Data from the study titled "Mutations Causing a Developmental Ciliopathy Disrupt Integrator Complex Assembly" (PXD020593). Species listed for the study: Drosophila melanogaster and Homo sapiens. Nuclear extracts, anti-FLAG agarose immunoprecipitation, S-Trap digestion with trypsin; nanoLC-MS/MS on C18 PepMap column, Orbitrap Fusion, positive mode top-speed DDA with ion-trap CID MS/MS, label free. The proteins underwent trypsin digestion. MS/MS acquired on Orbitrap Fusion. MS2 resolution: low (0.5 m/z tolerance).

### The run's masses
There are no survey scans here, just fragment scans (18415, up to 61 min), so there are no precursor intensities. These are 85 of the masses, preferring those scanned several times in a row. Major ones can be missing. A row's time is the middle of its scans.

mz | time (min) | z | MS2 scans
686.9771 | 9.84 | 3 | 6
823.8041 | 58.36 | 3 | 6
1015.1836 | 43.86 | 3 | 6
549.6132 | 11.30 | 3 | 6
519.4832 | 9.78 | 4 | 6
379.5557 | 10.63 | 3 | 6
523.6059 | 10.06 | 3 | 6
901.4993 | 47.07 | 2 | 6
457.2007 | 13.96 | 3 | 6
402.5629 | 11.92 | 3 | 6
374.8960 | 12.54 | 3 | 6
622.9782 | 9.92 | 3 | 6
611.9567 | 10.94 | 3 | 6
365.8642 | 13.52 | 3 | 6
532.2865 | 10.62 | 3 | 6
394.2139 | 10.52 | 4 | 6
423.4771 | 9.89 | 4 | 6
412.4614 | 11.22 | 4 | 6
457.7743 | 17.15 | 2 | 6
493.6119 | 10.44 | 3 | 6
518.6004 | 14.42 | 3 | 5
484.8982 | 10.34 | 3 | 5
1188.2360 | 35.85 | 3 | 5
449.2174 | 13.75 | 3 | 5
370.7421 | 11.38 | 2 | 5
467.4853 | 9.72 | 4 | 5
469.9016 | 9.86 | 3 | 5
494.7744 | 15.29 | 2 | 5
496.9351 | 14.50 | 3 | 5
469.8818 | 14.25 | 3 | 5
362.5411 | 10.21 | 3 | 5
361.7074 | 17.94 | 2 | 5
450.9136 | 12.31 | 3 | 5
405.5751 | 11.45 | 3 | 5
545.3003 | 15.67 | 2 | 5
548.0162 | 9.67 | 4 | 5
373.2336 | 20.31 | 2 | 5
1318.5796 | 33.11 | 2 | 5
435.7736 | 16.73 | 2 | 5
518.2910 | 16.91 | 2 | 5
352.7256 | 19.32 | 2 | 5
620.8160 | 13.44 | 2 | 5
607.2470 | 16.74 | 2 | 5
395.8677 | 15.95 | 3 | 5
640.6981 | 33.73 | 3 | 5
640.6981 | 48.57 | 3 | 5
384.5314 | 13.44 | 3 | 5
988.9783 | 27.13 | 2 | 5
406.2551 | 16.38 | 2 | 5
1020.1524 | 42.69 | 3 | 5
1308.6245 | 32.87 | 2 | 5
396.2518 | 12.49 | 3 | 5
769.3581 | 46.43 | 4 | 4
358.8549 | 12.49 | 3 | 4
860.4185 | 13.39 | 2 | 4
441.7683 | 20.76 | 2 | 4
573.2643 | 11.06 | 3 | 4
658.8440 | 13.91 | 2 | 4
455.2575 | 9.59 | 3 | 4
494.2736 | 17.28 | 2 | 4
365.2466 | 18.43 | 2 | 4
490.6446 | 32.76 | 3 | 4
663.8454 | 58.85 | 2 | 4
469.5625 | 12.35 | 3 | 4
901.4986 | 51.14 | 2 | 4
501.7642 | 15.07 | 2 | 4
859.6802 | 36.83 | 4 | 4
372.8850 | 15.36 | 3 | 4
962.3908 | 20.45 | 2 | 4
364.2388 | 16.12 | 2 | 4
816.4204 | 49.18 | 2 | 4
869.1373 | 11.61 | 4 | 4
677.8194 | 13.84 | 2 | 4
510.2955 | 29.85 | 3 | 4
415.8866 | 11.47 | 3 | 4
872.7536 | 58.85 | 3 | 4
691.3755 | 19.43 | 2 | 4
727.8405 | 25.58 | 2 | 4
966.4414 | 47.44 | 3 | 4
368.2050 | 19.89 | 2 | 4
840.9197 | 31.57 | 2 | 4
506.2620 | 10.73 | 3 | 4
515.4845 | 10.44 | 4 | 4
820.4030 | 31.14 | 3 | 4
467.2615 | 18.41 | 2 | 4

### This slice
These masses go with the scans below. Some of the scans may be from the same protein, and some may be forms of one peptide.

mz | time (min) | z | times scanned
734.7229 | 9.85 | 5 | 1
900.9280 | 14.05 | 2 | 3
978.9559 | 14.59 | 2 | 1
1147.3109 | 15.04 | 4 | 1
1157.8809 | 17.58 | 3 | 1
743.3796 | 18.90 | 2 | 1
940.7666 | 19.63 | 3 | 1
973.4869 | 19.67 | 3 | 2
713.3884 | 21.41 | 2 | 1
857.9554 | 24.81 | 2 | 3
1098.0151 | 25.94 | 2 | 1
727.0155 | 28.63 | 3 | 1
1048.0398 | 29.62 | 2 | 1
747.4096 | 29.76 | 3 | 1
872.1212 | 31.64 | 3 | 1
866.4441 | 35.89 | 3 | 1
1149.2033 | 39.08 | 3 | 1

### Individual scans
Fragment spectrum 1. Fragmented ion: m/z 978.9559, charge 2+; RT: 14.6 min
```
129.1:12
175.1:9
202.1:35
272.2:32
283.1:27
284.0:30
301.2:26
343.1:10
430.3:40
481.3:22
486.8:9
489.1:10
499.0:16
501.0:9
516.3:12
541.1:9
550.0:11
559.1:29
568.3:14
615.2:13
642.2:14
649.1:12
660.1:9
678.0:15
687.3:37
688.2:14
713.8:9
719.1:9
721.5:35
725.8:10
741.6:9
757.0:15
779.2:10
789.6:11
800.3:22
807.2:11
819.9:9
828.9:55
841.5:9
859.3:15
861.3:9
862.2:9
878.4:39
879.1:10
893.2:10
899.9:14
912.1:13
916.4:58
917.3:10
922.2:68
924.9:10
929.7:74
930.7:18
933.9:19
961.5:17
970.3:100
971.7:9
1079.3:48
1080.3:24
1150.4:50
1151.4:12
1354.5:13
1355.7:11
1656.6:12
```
Shortlist:
* NSVGSASGFAYGGDKESAPR, 0.99
What each peak is:
parent-H2O++	970.3
y19++	922.2
y9+	916.4
y17++	828.9
y11+	1150.4
y10+	1079.3
y4+	430.3
b10+	878.4
y6+	687.3
y14++	721.5
b2+	202.1
y2+	272.2
b3-NH3+	284.0
y5+	559.1
b3-H2O+	283.1
b3+	301.2
y16++	800.3
b6-NH3+	499.0
y8+	859.3
y13++	678.0
y15++	757.0
b8-H2O+	642.2
y6+ M+1	688.2
y13+	1354.5
y17+	1656.6
y12++	649.1
b6+	516.3
y11+ M+1	1151.4
b9+	807.2
y13+ M+1	1355.7
y9+ M+1	917.3
y3+	343.1
a9+	779.2
y1+	175.1
y5-H2O+	541.1
b10-NH3+	861.3
b8+	660.1

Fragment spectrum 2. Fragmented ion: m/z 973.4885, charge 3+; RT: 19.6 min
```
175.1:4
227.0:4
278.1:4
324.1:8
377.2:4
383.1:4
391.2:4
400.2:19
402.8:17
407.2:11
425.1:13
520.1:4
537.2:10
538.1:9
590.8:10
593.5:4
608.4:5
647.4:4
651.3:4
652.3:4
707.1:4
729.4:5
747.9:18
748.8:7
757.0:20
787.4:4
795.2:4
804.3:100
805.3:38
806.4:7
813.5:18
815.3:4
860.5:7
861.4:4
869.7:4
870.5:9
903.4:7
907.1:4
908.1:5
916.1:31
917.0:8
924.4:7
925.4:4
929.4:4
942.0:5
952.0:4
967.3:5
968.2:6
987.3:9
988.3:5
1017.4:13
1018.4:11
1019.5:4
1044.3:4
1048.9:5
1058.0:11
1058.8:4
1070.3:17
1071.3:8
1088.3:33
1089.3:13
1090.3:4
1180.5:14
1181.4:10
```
Shortlist:
* SGGGSASSHSTATPPETIIYNVPVAHPQR, 0.99
What each peak is:
y7+	804.3
y7+ M+1	805.3
b13+	1088.3
y16++	916.1
b17++	757.0
y3+	400.2
b18++	813.5
b17-H2O++	747.9
y7++	402.8
b13-H2O+	1070.3
y10+	1180.5
b13+ M+1	1089.3
y9+	1017.4
b22++	1058.0
y10+ M+1	1181.4
y4+	537.2
y10++	590.8
b12+	987.3
b13-H2O+ M+1	1071.3
y8+	903.4
b12+ M+1	988.3
b22-H2O++	1048.9
y5+	608.4
y3-NH3+	383.1
b10+	815.3
y11++	647.4
y4-NH3+	520.1
y1+	175.1

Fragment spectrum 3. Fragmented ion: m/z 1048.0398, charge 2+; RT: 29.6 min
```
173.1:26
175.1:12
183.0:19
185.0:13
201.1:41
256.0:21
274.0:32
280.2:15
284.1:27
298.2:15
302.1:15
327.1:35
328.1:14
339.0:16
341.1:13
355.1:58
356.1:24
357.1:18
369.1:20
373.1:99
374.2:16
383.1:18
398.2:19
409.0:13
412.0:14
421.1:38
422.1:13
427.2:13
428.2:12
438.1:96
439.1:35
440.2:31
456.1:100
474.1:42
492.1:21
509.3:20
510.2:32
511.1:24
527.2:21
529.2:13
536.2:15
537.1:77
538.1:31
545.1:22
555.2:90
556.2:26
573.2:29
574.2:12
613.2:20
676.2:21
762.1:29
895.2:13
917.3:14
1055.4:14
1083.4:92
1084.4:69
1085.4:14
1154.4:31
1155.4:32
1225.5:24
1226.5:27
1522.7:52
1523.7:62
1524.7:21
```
Shortlist:
* GDTVTVPSLAAPSSYLYPTR, 0.99
What each peak is:
b5-H2O+	456.1
y3+	373.1
y9+	1083.4
b6-H2O+	555.2
y9+ M+1	1084.4
b4-H2O+	355.1
y14+	1522.7
b5+	474.1
b3+	274.0
y10+	1154.4
b6+	573.2
y14++	762.1
b6-H2O+ M+1	556.2
y11+	1225.5
a6+	545.1
b3-H2O+	256.0
y11++	613.2
y3+ M+1	374.2
y4+	536.2
y1+	175.1
b6+ M+1	574.2

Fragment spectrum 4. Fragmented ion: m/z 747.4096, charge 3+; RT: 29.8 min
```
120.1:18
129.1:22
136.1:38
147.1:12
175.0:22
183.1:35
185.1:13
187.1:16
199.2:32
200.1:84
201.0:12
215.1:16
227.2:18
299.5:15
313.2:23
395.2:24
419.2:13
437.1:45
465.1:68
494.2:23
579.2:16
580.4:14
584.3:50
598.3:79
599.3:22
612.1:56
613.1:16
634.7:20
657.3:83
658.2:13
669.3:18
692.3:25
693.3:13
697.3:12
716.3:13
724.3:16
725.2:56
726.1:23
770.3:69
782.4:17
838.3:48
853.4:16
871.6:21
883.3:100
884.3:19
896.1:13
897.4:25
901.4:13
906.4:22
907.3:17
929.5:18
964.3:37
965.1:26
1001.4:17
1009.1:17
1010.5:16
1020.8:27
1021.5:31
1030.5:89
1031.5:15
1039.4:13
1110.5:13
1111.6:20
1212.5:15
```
Shortlist:
* AQLADTSDILTTLDLAPPTKR, 0.99
What each peak is:
b2+	200.1
y5+	598.3
y18++	964.3
b2-NH3+	183.1
y19++	1021.5
y8+ or b9-H2O+	897.4
b3+	313.2
y5+ M+1	599.3
y1+	175.0
y16++	871.6
y10+	1111.6
y6+ or b7-H2O+	669.3
y7+	782.4
y9+	1010.5
y11+ or b12-H2O+	1212.5

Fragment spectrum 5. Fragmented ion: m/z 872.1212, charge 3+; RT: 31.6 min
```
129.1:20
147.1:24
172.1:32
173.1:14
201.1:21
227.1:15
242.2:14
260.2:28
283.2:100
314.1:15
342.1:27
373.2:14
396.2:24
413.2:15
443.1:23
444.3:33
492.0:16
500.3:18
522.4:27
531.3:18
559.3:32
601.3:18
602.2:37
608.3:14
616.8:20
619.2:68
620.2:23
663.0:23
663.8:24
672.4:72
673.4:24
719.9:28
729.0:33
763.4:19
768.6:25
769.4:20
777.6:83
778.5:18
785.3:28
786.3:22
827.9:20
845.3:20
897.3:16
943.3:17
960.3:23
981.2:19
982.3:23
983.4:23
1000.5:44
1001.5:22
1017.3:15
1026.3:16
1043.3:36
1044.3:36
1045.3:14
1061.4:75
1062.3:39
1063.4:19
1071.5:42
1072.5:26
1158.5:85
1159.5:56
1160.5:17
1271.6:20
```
Shortlist:
* QAHGGPAPEDTPGQLSAQSLIDAIIK, 0.99
What each peak is:
y11+	1158.5
y15++	777.6
b11+	1061.4
y6+	672.4
b7+	619.2
y11+ M+1	1159.5
y9+	1000.5
y10+	1071.5
b11+ M+1	1062.3
b11-H2O+	1043.3
y14++ or b15++	729.0
y4+	444.3
a2+	172.1
y5+	559.3
y7+	785.3
b15-H2O++ or y14-H2O++	719.9
y2+	260.2
y10+ M+1	1072.5
y6+ M+1	673.4
y1+	147.1
b10+	960.3
b7+ M+1	620.2
y9+ M+1	1001.5
y1-H2O+	129.1
y12+	1271.6
y16++	827.9
b9+	845.3
b16-H2O++	763.4
b11++	531.3
b10-NH3+	943.3
b13++	608.3
y3+	373.2

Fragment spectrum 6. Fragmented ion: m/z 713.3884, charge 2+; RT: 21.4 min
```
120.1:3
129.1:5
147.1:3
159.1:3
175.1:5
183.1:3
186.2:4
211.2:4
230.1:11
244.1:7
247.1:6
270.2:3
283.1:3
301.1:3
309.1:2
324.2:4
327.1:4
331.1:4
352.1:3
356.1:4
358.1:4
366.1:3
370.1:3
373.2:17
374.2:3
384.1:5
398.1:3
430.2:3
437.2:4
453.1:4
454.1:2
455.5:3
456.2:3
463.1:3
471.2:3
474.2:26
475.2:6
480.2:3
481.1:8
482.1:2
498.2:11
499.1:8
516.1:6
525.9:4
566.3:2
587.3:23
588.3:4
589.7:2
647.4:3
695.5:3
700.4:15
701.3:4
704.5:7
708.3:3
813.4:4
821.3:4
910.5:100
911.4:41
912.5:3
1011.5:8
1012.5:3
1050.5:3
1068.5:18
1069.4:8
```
Shortlist:
* GGDQGTPLIITPTR, 0.99
What each peak is:
y8+	910.5
y8+ M+1	911.4
y4+	474.2
y5+	587.3
y10+	1068.5
y3+	373.2
y6+	700.4
b6-H2O+	498.2
b3+	230.1
y9+	1011.5
y10+ M+1	1069.4
b6+	516.1
y4+ M+1	475.2
y1+	175.1
y5+ M+1	588.3
y7+	813.4
b9-H2O+	821.3
y3-NH3+	356.1
b4+	358.1
y6+ M+1	701.3
y9+ M+1	1012.5
b8-H2O+	708.3
y10-H2O+	1050.5
b5-NH3+	398.1
y3+ M+1	374.2

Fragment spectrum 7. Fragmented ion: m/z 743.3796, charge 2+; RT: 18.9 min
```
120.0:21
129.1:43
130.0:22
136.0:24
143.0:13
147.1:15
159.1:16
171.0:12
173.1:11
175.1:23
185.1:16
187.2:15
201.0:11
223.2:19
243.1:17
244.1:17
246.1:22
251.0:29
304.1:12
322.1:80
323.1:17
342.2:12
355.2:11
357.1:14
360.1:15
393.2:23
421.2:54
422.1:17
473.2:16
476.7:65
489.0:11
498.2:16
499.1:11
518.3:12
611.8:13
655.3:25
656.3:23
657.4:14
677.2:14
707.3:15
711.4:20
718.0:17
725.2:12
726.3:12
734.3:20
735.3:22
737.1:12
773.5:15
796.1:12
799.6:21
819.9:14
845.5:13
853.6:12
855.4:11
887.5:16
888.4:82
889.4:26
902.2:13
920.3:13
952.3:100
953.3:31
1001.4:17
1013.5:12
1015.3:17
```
Shortlist:
* SYAVIPPLM[+15.9949]HDAR, 0.99
What each peak is:
y8+	952.3
b3+	322.1
y8++	476.7
b4+	421.2
y8+ M+1	953.3
b2+	251.0
imm(Y)	136.0
y1+	175.1
a4+	393.2
y2+	246.1
parent-H2O++	734.3
b4+ M+1	422.1
y4+	498.2
b3-H2O+	304.1
y7+	855.4

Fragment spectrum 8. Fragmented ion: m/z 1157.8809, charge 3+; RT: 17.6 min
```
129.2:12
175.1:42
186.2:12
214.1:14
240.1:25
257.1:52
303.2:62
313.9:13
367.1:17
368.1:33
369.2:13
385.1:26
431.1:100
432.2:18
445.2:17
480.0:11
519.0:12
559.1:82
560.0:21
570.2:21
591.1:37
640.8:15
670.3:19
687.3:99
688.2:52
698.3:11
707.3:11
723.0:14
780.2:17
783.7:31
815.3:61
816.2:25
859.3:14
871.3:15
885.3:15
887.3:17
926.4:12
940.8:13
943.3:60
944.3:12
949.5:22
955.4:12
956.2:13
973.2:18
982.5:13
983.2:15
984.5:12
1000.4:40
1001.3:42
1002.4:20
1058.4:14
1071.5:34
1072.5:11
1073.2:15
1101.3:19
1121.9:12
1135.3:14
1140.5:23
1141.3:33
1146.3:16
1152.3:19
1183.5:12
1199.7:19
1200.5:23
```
Shortlist:
* QIVMHDYITSQQMQGQQQQQQQQQQQQR, 0.99
What each peak is:
y3+	431.1
y5+	687.3
y4+	559.1
y2+	303.2
y6+	815.3
y7+	943.3
y5+ M+1	688.2
y1+	175.1
b8+	1000.4
y8+	1071.5
y6+ M+1	816.2
y4+ M+1	560.0
y5-NH3+	670.3
y9+	1199.7
b9+	1101.3
y3+ M+1	432.2
b7+	887.3
y14++	885.3
b18++	1073.2
b12++	723.0
a2+	214.1
a7+	859.3
b8-H2O+	982.5
y7-NH3+	926.4
y7+ M+1	944.3
b6-NH3+	707.3
y8+ M+1	1072.5

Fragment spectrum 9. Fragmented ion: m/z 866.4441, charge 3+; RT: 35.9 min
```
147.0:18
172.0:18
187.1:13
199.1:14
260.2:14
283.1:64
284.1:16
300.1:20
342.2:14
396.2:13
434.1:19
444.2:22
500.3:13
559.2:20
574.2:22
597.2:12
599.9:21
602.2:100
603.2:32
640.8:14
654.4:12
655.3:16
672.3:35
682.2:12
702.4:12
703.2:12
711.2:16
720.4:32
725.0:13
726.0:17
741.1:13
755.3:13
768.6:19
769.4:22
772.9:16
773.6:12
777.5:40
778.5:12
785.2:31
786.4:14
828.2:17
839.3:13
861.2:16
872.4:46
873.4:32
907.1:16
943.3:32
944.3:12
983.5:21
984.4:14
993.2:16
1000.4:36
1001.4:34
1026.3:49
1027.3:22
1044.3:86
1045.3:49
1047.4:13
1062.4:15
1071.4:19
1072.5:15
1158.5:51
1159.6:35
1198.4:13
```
Against scan 5, this peptide measures about 17.03 Da lighter. Shared peaks include scan 5's y4+, y5+, y6+, y7+, y9+, y10+, y11+ and y15++. Shifted by that mass, divided by the ion's charge: that scan's b7+ to 602.2, b10+ to 943.3, b11+ to 1044.3, b13++ to 599.9.
Shortlist:
* [-17.0265]-QAHGGPAPEDTPGQLSAQSLIDAIIK, 0.99
What each peak is:
b7+	602.2
b11+	1044.3
y11+	1158.5
b11-H2O+	1026.3
b11+ M+1	1045.3
y8+	872.4
y15++	777.5
y9+	1000.4
y11+ M+1	1159.6
y6+	672.3
y8+ M+1	873.4
b15++	720.4
b7+ M+1	603.2
b10+	943.3
y7+	785.2
y4+	444.2
y9-NH3+	983.5
b13++	599.9
y5+	559.2
b5+	434.1
y10+	1071.4
y1+	147.0
b9+ or y16++	828.2
b15-H2O++	711.2
b19++	907.1
y10+ M+1	1072.5
y2+	260.2
y7+ M+1	786.4
y9-NH3+ M+1	984.4
b13+	1198.4
y3++	187.1
b10+ M+1	944.3
b8-NH3+	682.2

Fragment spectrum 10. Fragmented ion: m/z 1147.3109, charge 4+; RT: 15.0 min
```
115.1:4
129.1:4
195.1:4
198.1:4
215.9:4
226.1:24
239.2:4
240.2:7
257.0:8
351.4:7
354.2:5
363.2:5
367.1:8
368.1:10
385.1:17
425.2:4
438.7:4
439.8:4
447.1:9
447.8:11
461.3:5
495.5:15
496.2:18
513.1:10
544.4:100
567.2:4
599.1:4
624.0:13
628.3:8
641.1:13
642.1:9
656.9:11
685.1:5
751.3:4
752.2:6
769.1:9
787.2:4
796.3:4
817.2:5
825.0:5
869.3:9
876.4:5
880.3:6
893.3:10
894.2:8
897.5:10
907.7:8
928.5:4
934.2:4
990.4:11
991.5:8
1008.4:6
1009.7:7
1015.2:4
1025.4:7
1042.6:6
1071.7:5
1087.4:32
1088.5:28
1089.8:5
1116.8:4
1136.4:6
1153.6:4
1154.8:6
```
Shortlist:
* QQQQQQQQQQQQQQQQQQQQQQQLSQPQPPPPAPQQQK, 0.90
What each peak is:
y10++	544.4
y10+	1087.4
y10+ M+1	1088.5
b3+ or y3-H2O+	385.1
y9++	495.5
b5+	641.1
b5-NH3+	624.0
y9+	990.4
y12++	656.9
b3-NH3+	368.1
y8+	893.3
b4+	513.1
b7+ or b14++	897.5
b6+	769.1
a7+	869.3
y8++	447.1
y5+	628.3
y9+ M+1	991.5
b3-H2O+	367.1
y8+ M+1	894.2
b8+	1025.4
b8-NH3+	1008.4
b9-NH3+	1136.4
b6-NH3+	752.2
b7-NH3+	880.3
y8-NH3+	876.4
y7+	796.3
b6-H2O+	751.3

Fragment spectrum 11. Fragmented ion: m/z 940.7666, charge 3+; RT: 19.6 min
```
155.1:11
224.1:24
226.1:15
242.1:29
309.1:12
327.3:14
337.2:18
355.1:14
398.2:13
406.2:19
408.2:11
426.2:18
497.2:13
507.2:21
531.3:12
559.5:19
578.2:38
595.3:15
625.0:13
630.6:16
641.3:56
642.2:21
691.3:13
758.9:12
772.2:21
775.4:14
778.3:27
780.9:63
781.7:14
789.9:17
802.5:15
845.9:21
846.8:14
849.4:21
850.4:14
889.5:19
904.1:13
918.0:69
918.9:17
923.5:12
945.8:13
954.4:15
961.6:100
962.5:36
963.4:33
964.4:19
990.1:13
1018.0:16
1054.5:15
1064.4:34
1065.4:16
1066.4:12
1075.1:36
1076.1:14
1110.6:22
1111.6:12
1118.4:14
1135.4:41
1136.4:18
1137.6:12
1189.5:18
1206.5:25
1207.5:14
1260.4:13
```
Shortlist:
* ASTGGDDSGANAGGAAPGSLAATNASIATSGDK, 0.90
What each peak is:
y17++	780.9
y12+	1135.4
y6+	578.2
y11+	1064.4
y10+	963.4
b3-H2O+	242.1
y8+	778.3
y13+	1206.5
y5+	507.2
y9+	849.4
y4+	406.2
y10+ M+1	964.4
y12+ M+1	1136.4
y13-NH3+ or b15+	1189.5
b16++	630.6
b14+	1118.4
y13+ M+1	1207.5
y9+ M+1	850.4
y7+	691.3
b16+	1260.4

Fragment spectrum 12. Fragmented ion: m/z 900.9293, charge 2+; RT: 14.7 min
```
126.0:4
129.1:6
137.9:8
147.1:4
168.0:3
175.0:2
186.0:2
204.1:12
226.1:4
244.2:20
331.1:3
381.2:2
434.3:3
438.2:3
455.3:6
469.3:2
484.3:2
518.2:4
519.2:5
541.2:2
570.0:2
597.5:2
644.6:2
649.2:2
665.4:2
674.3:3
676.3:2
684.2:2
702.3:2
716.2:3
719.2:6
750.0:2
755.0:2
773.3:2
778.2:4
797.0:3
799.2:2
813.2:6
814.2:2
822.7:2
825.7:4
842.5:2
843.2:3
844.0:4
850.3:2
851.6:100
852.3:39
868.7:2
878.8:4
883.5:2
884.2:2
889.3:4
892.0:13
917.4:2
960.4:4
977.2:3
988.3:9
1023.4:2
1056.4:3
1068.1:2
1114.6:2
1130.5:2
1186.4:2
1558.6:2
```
Shortlist:
* SRYPNC[+57.0215]PLPTC[+57.0215]PNPK, 0.99
What each peak is:
y2+ or b2+	244.2
parent-H2O++	892.0
b8+	988.3
y4+	455.3
y1-H2O+	129.1
a8+	960.4
b6+	778.2
y1+	147.1
y6+	716.2
y9+	1023.4
b10+	1186.4

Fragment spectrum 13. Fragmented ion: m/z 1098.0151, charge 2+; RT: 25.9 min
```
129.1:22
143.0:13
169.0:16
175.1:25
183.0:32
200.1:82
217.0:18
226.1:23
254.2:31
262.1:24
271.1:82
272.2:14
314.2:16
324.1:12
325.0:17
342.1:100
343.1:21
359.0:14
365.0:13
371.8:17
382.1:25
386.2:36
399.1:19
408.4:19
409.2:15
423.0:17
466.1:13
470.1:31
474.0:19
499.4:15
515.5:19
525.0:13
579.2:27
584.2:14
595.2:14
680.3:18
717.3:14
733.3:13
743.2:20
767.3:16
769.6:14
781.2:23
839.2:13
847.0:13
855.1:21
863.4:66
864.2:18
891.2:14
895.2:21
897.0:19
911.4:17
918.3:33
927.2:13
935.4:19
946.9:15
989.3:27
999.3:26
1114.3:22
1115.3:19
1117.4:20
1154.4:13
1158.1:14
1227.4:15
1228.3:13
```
Shortlist:
* AQAAQPQC[+57.0215]IIDSMTTGVM[+15.9949]TR, 0.99
What each peak is:
b4+	342.1
b2+	200.1
b3+	271.1
y15++	863.4
y16-H2O++	918.3
b2-NH3+	183.0
b3-NH3+	254.2
b5+	470.1
y5+	579.2
y9+	999.3
y1+	175.1
y7+	781.2
y10+	1114.3
b8+	855.1
y10+ M+1	1115.3
y6+	680.3
y3+	423.0
b4-NH3+	325.0
a4+	314.2
y11+	1227.4
y11+ M+1	1228.3
b4-H2O+	324.1

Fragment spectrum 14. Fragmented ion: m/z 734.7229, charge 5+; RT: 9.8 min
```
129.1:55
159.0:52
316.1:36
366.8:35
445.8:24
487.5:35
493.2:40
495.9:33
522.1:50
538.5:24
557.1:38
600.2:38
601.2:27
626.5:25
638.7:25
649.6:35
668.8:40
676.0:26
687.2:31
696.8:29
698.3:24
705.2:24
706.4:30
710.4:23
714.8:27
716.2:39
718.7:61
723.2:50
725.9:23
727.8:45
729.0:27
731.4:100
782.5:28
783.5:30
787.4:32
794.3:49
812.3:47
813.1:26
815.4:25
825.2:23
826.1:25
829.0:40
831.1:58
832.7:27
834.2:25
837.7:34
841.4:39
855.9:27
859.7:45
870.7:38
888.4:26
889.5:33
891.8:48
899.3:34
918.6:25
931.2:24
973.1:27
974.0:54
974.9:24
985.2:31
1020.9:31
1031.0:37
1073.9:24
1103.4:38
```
Shortlist:
* DGHSPHTGAGGSSSSGSGSGGPSSSDRHHGPPPPTMSMK, 0.99
What each peak is:
parent-H2O^5	731.4
y1-H2O+	129.1
b6++	316.1
b7++	366.8
y24+++	783.5
y8+	888.4
b20++	834.2
y29+++	918.6
y21++	1073.9

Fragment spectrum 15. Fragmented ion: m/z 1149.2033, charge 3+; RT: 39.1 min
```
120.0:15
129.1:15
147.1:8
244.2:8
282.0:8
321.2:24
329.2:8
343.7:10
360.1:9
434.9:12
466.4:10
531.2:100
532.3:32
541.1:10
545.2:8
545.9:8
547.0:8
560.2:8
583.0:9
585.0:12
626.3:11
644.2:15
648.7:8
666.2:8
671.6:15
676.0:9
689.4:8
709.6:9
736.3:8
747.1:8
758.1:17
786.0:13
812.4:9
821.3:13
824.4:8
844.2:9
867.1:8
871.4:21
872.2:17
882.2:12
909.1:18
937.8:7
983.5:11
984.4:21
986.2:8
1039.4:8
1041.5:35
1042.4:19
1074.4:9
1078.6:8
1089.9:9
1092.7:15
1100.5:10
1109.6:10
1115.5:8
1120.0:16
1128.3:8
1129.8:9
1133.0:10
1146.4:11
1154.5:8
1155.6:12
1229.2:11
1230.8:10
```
Shortlist:
* SKSEEDSADGFDSSMGANFDDVLGLLNIPISSK, 0.90
What each peak is:
y5+	531.2
y10+	1041.5
y5+ M+1	532.3
y3+	321.2
y9+	984.4
y8+	871.4
y10+ M+1	1042.4
imm(F)	120.0
y6+	644.2
b22++	1146.4
y11+	1154.5
y1+	147.1
b20++	1039.4

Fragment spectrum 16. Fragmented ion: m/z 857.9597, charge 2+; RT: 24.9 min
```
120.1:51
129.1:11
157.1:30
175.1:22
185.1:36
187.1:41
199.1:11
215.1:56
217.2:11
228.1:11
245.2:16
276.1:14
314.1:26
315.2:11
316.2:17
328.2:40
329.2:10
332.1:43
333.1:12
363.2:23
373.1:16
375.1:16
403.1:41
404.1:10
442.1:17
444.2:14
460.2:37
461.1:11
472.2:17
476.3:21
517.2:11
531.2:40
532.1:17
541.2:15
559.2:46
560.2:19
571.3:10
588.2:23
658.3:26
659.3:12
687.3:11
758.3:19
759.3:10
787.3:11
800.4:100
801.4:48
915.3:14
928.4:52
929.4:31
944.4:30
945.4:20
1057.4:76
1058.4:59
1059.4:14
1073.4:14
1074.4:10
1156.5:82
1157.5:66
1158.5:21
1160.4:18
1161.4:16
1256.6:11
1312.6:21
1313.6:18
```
Shortlist:
* SPFAGVVEQPQVLSTR, 0.99
What each peak is:
y7+	800.4
y10+	1156.5
y9+	1057.4
y10+ M+1	1157.5
y9+ M+1	1058.4
y8+	928.4
imm(F)	120.1
y7+ M+1	801.4
b6+	559.2
b3+	332.1
b4+	403.1
a6+	531.2
b5+	460.2
b2+	185.1
y8+ M+1	929.4
a2+ or y1-H2O+	157.1
b3-H2O+	314.1
b7+	658.3
y3+	363.2
y1+	175.1
y4+	476.3
y12+	1312.6
b6+ M+1	560.2
y12+ M+1	1313.6
b5-H2O+	442.1
a4+	375.1
b6-H2O+	541.2
y2+	276.1
b9+	915.3
b7+ M+1	659.3
b5+ M+1	461.1
b8+	787.3
b4+ M+1	404.1

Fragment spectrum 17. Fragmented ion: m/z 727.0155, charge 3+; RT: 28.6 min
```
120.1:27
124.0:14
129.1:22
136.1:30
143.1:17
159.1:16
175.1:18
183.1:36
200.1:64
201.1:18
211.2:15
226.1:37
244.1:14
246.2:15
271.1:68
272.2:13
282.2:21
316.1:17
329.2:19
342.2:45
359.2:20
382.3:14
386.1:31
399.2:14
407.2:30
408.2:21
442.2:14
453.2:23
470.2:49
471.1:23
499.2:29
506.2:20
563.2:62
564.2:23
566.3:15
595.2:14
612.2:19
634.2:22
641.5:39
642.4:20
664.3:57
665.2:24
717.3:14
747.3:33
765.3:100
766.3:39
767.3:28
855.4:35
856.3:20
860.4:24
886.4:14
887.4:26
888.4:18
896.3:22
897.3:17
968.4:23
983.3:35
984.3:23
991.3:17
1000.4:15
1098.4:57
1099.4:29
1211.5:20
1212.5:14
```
Compared with scan 13, the neutral mass is about 15.99 Da lighter. Shared peaks include scan 13's b2+, b3+, b4+, b5+ and y1+. Shifted by that mass: that scan's y3+ to 407.2, y5+ to 563.2, y6+ to 664.3, y7+ to 765.3, y9+ to 983.3.
Shortlist:
* AQAAQPQC[+57.0215]IIDSMTTGVMTR, 0.99
What each peak is:
y7+	765.3
b3+	271.1
b2+	200.1
y5+	563.2
y10+	1098.4
y6+	664.3
b5+	470.2
b4+	342.2
y7+ M+1	766.3
y9+	983.3
b8+ or y15++	855.4
y3+	407.2
y10+ M+1	1099.4
y6+ M+1	665.2
y9+ M+1	984.3
b5-NH3+	453.2
y5+ M+1	564.2
b9+	968.4
y8+	896.3
y5++	282.2
y4+	506.2
y11+	1211.5
y1+	175.1
y11+ M+1	1212.5
a5+	442.2

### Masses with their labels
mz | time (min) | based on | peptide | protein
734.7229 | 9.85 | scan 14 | DGHSPHTGAGGSSSSGSGSGGPSSSDRHHGPPPPTMSMK | Smr
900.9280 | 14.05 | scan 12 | SRYPNC[+57.0215]PLPTC[+57.0215]PNPK | Smr
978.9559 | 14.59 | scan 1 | NSVGSASGFAYGGDKESAPR | Smr
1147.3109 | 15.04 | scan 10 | QQQQQQQQQQQQQQQQQQQQQQQLSQPQPPPPAPQQQK | Smr
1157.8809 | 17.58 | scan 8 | QIVMHDYITSQQMQGQQQQQQQQQQQQR | Smr
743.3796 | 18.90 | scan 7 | SYAVIPPLM[+15.9949]HDAR | Smr
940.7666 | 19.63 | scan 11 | ASTGGDDSGANAGGAAPGSLAATNASIATSGDK | Smr
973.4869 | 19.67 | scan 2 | SGGGSASSHSTATPPETIIYNVPVAHPQR | Smr
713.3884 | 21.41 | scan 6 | GGDQGTPLIITPTR | Smr
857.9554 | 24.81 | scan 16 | SPFAGVVEQPQVLSTR | Smr
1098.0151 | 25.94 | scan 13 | AQAAQPQC[+57.0215]IIDSMTTGVM[+15.9949]TR | Smr
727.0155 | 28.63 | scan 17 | AQAAQPQC[+57.0215]IIDSMTTGVMTR | Smr
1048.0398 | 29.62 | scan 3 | GDTVTVPSLAAPSSYLYPTR | Smr
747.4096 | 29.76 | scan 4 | AQLADTSDILTTLDLAPPTKR | vtd
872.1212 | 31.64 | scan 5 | QAHGGPAPEDTPGQLSAQSLIDAIIK | Smr
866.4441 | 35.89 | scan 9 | [-17.0265]-QAHGGPAPEDTPGQLSAQSLIDAIIK | Smr
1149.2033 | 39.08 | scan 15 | SKSEEDSADGFDSSMGANFDDVLGLLNIPISSK | EloA

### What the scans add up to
- Scans 1, 2, 3, 5, 6, 7, 8, 9, 10, 11, 12, 13, 14, 16 and 17: 13 peptides of SANT domain protein SMRTER (Smr, Q9U4I2). These scans cover residues 830-842, 938-957, 1260-1292, 1545-1559, 1668-1705, 1711-1724, 2036-2064, 2119-2157, 2168-2187, 2433-2476, 2502-2521 and 2837-2862 of its 3469 residues.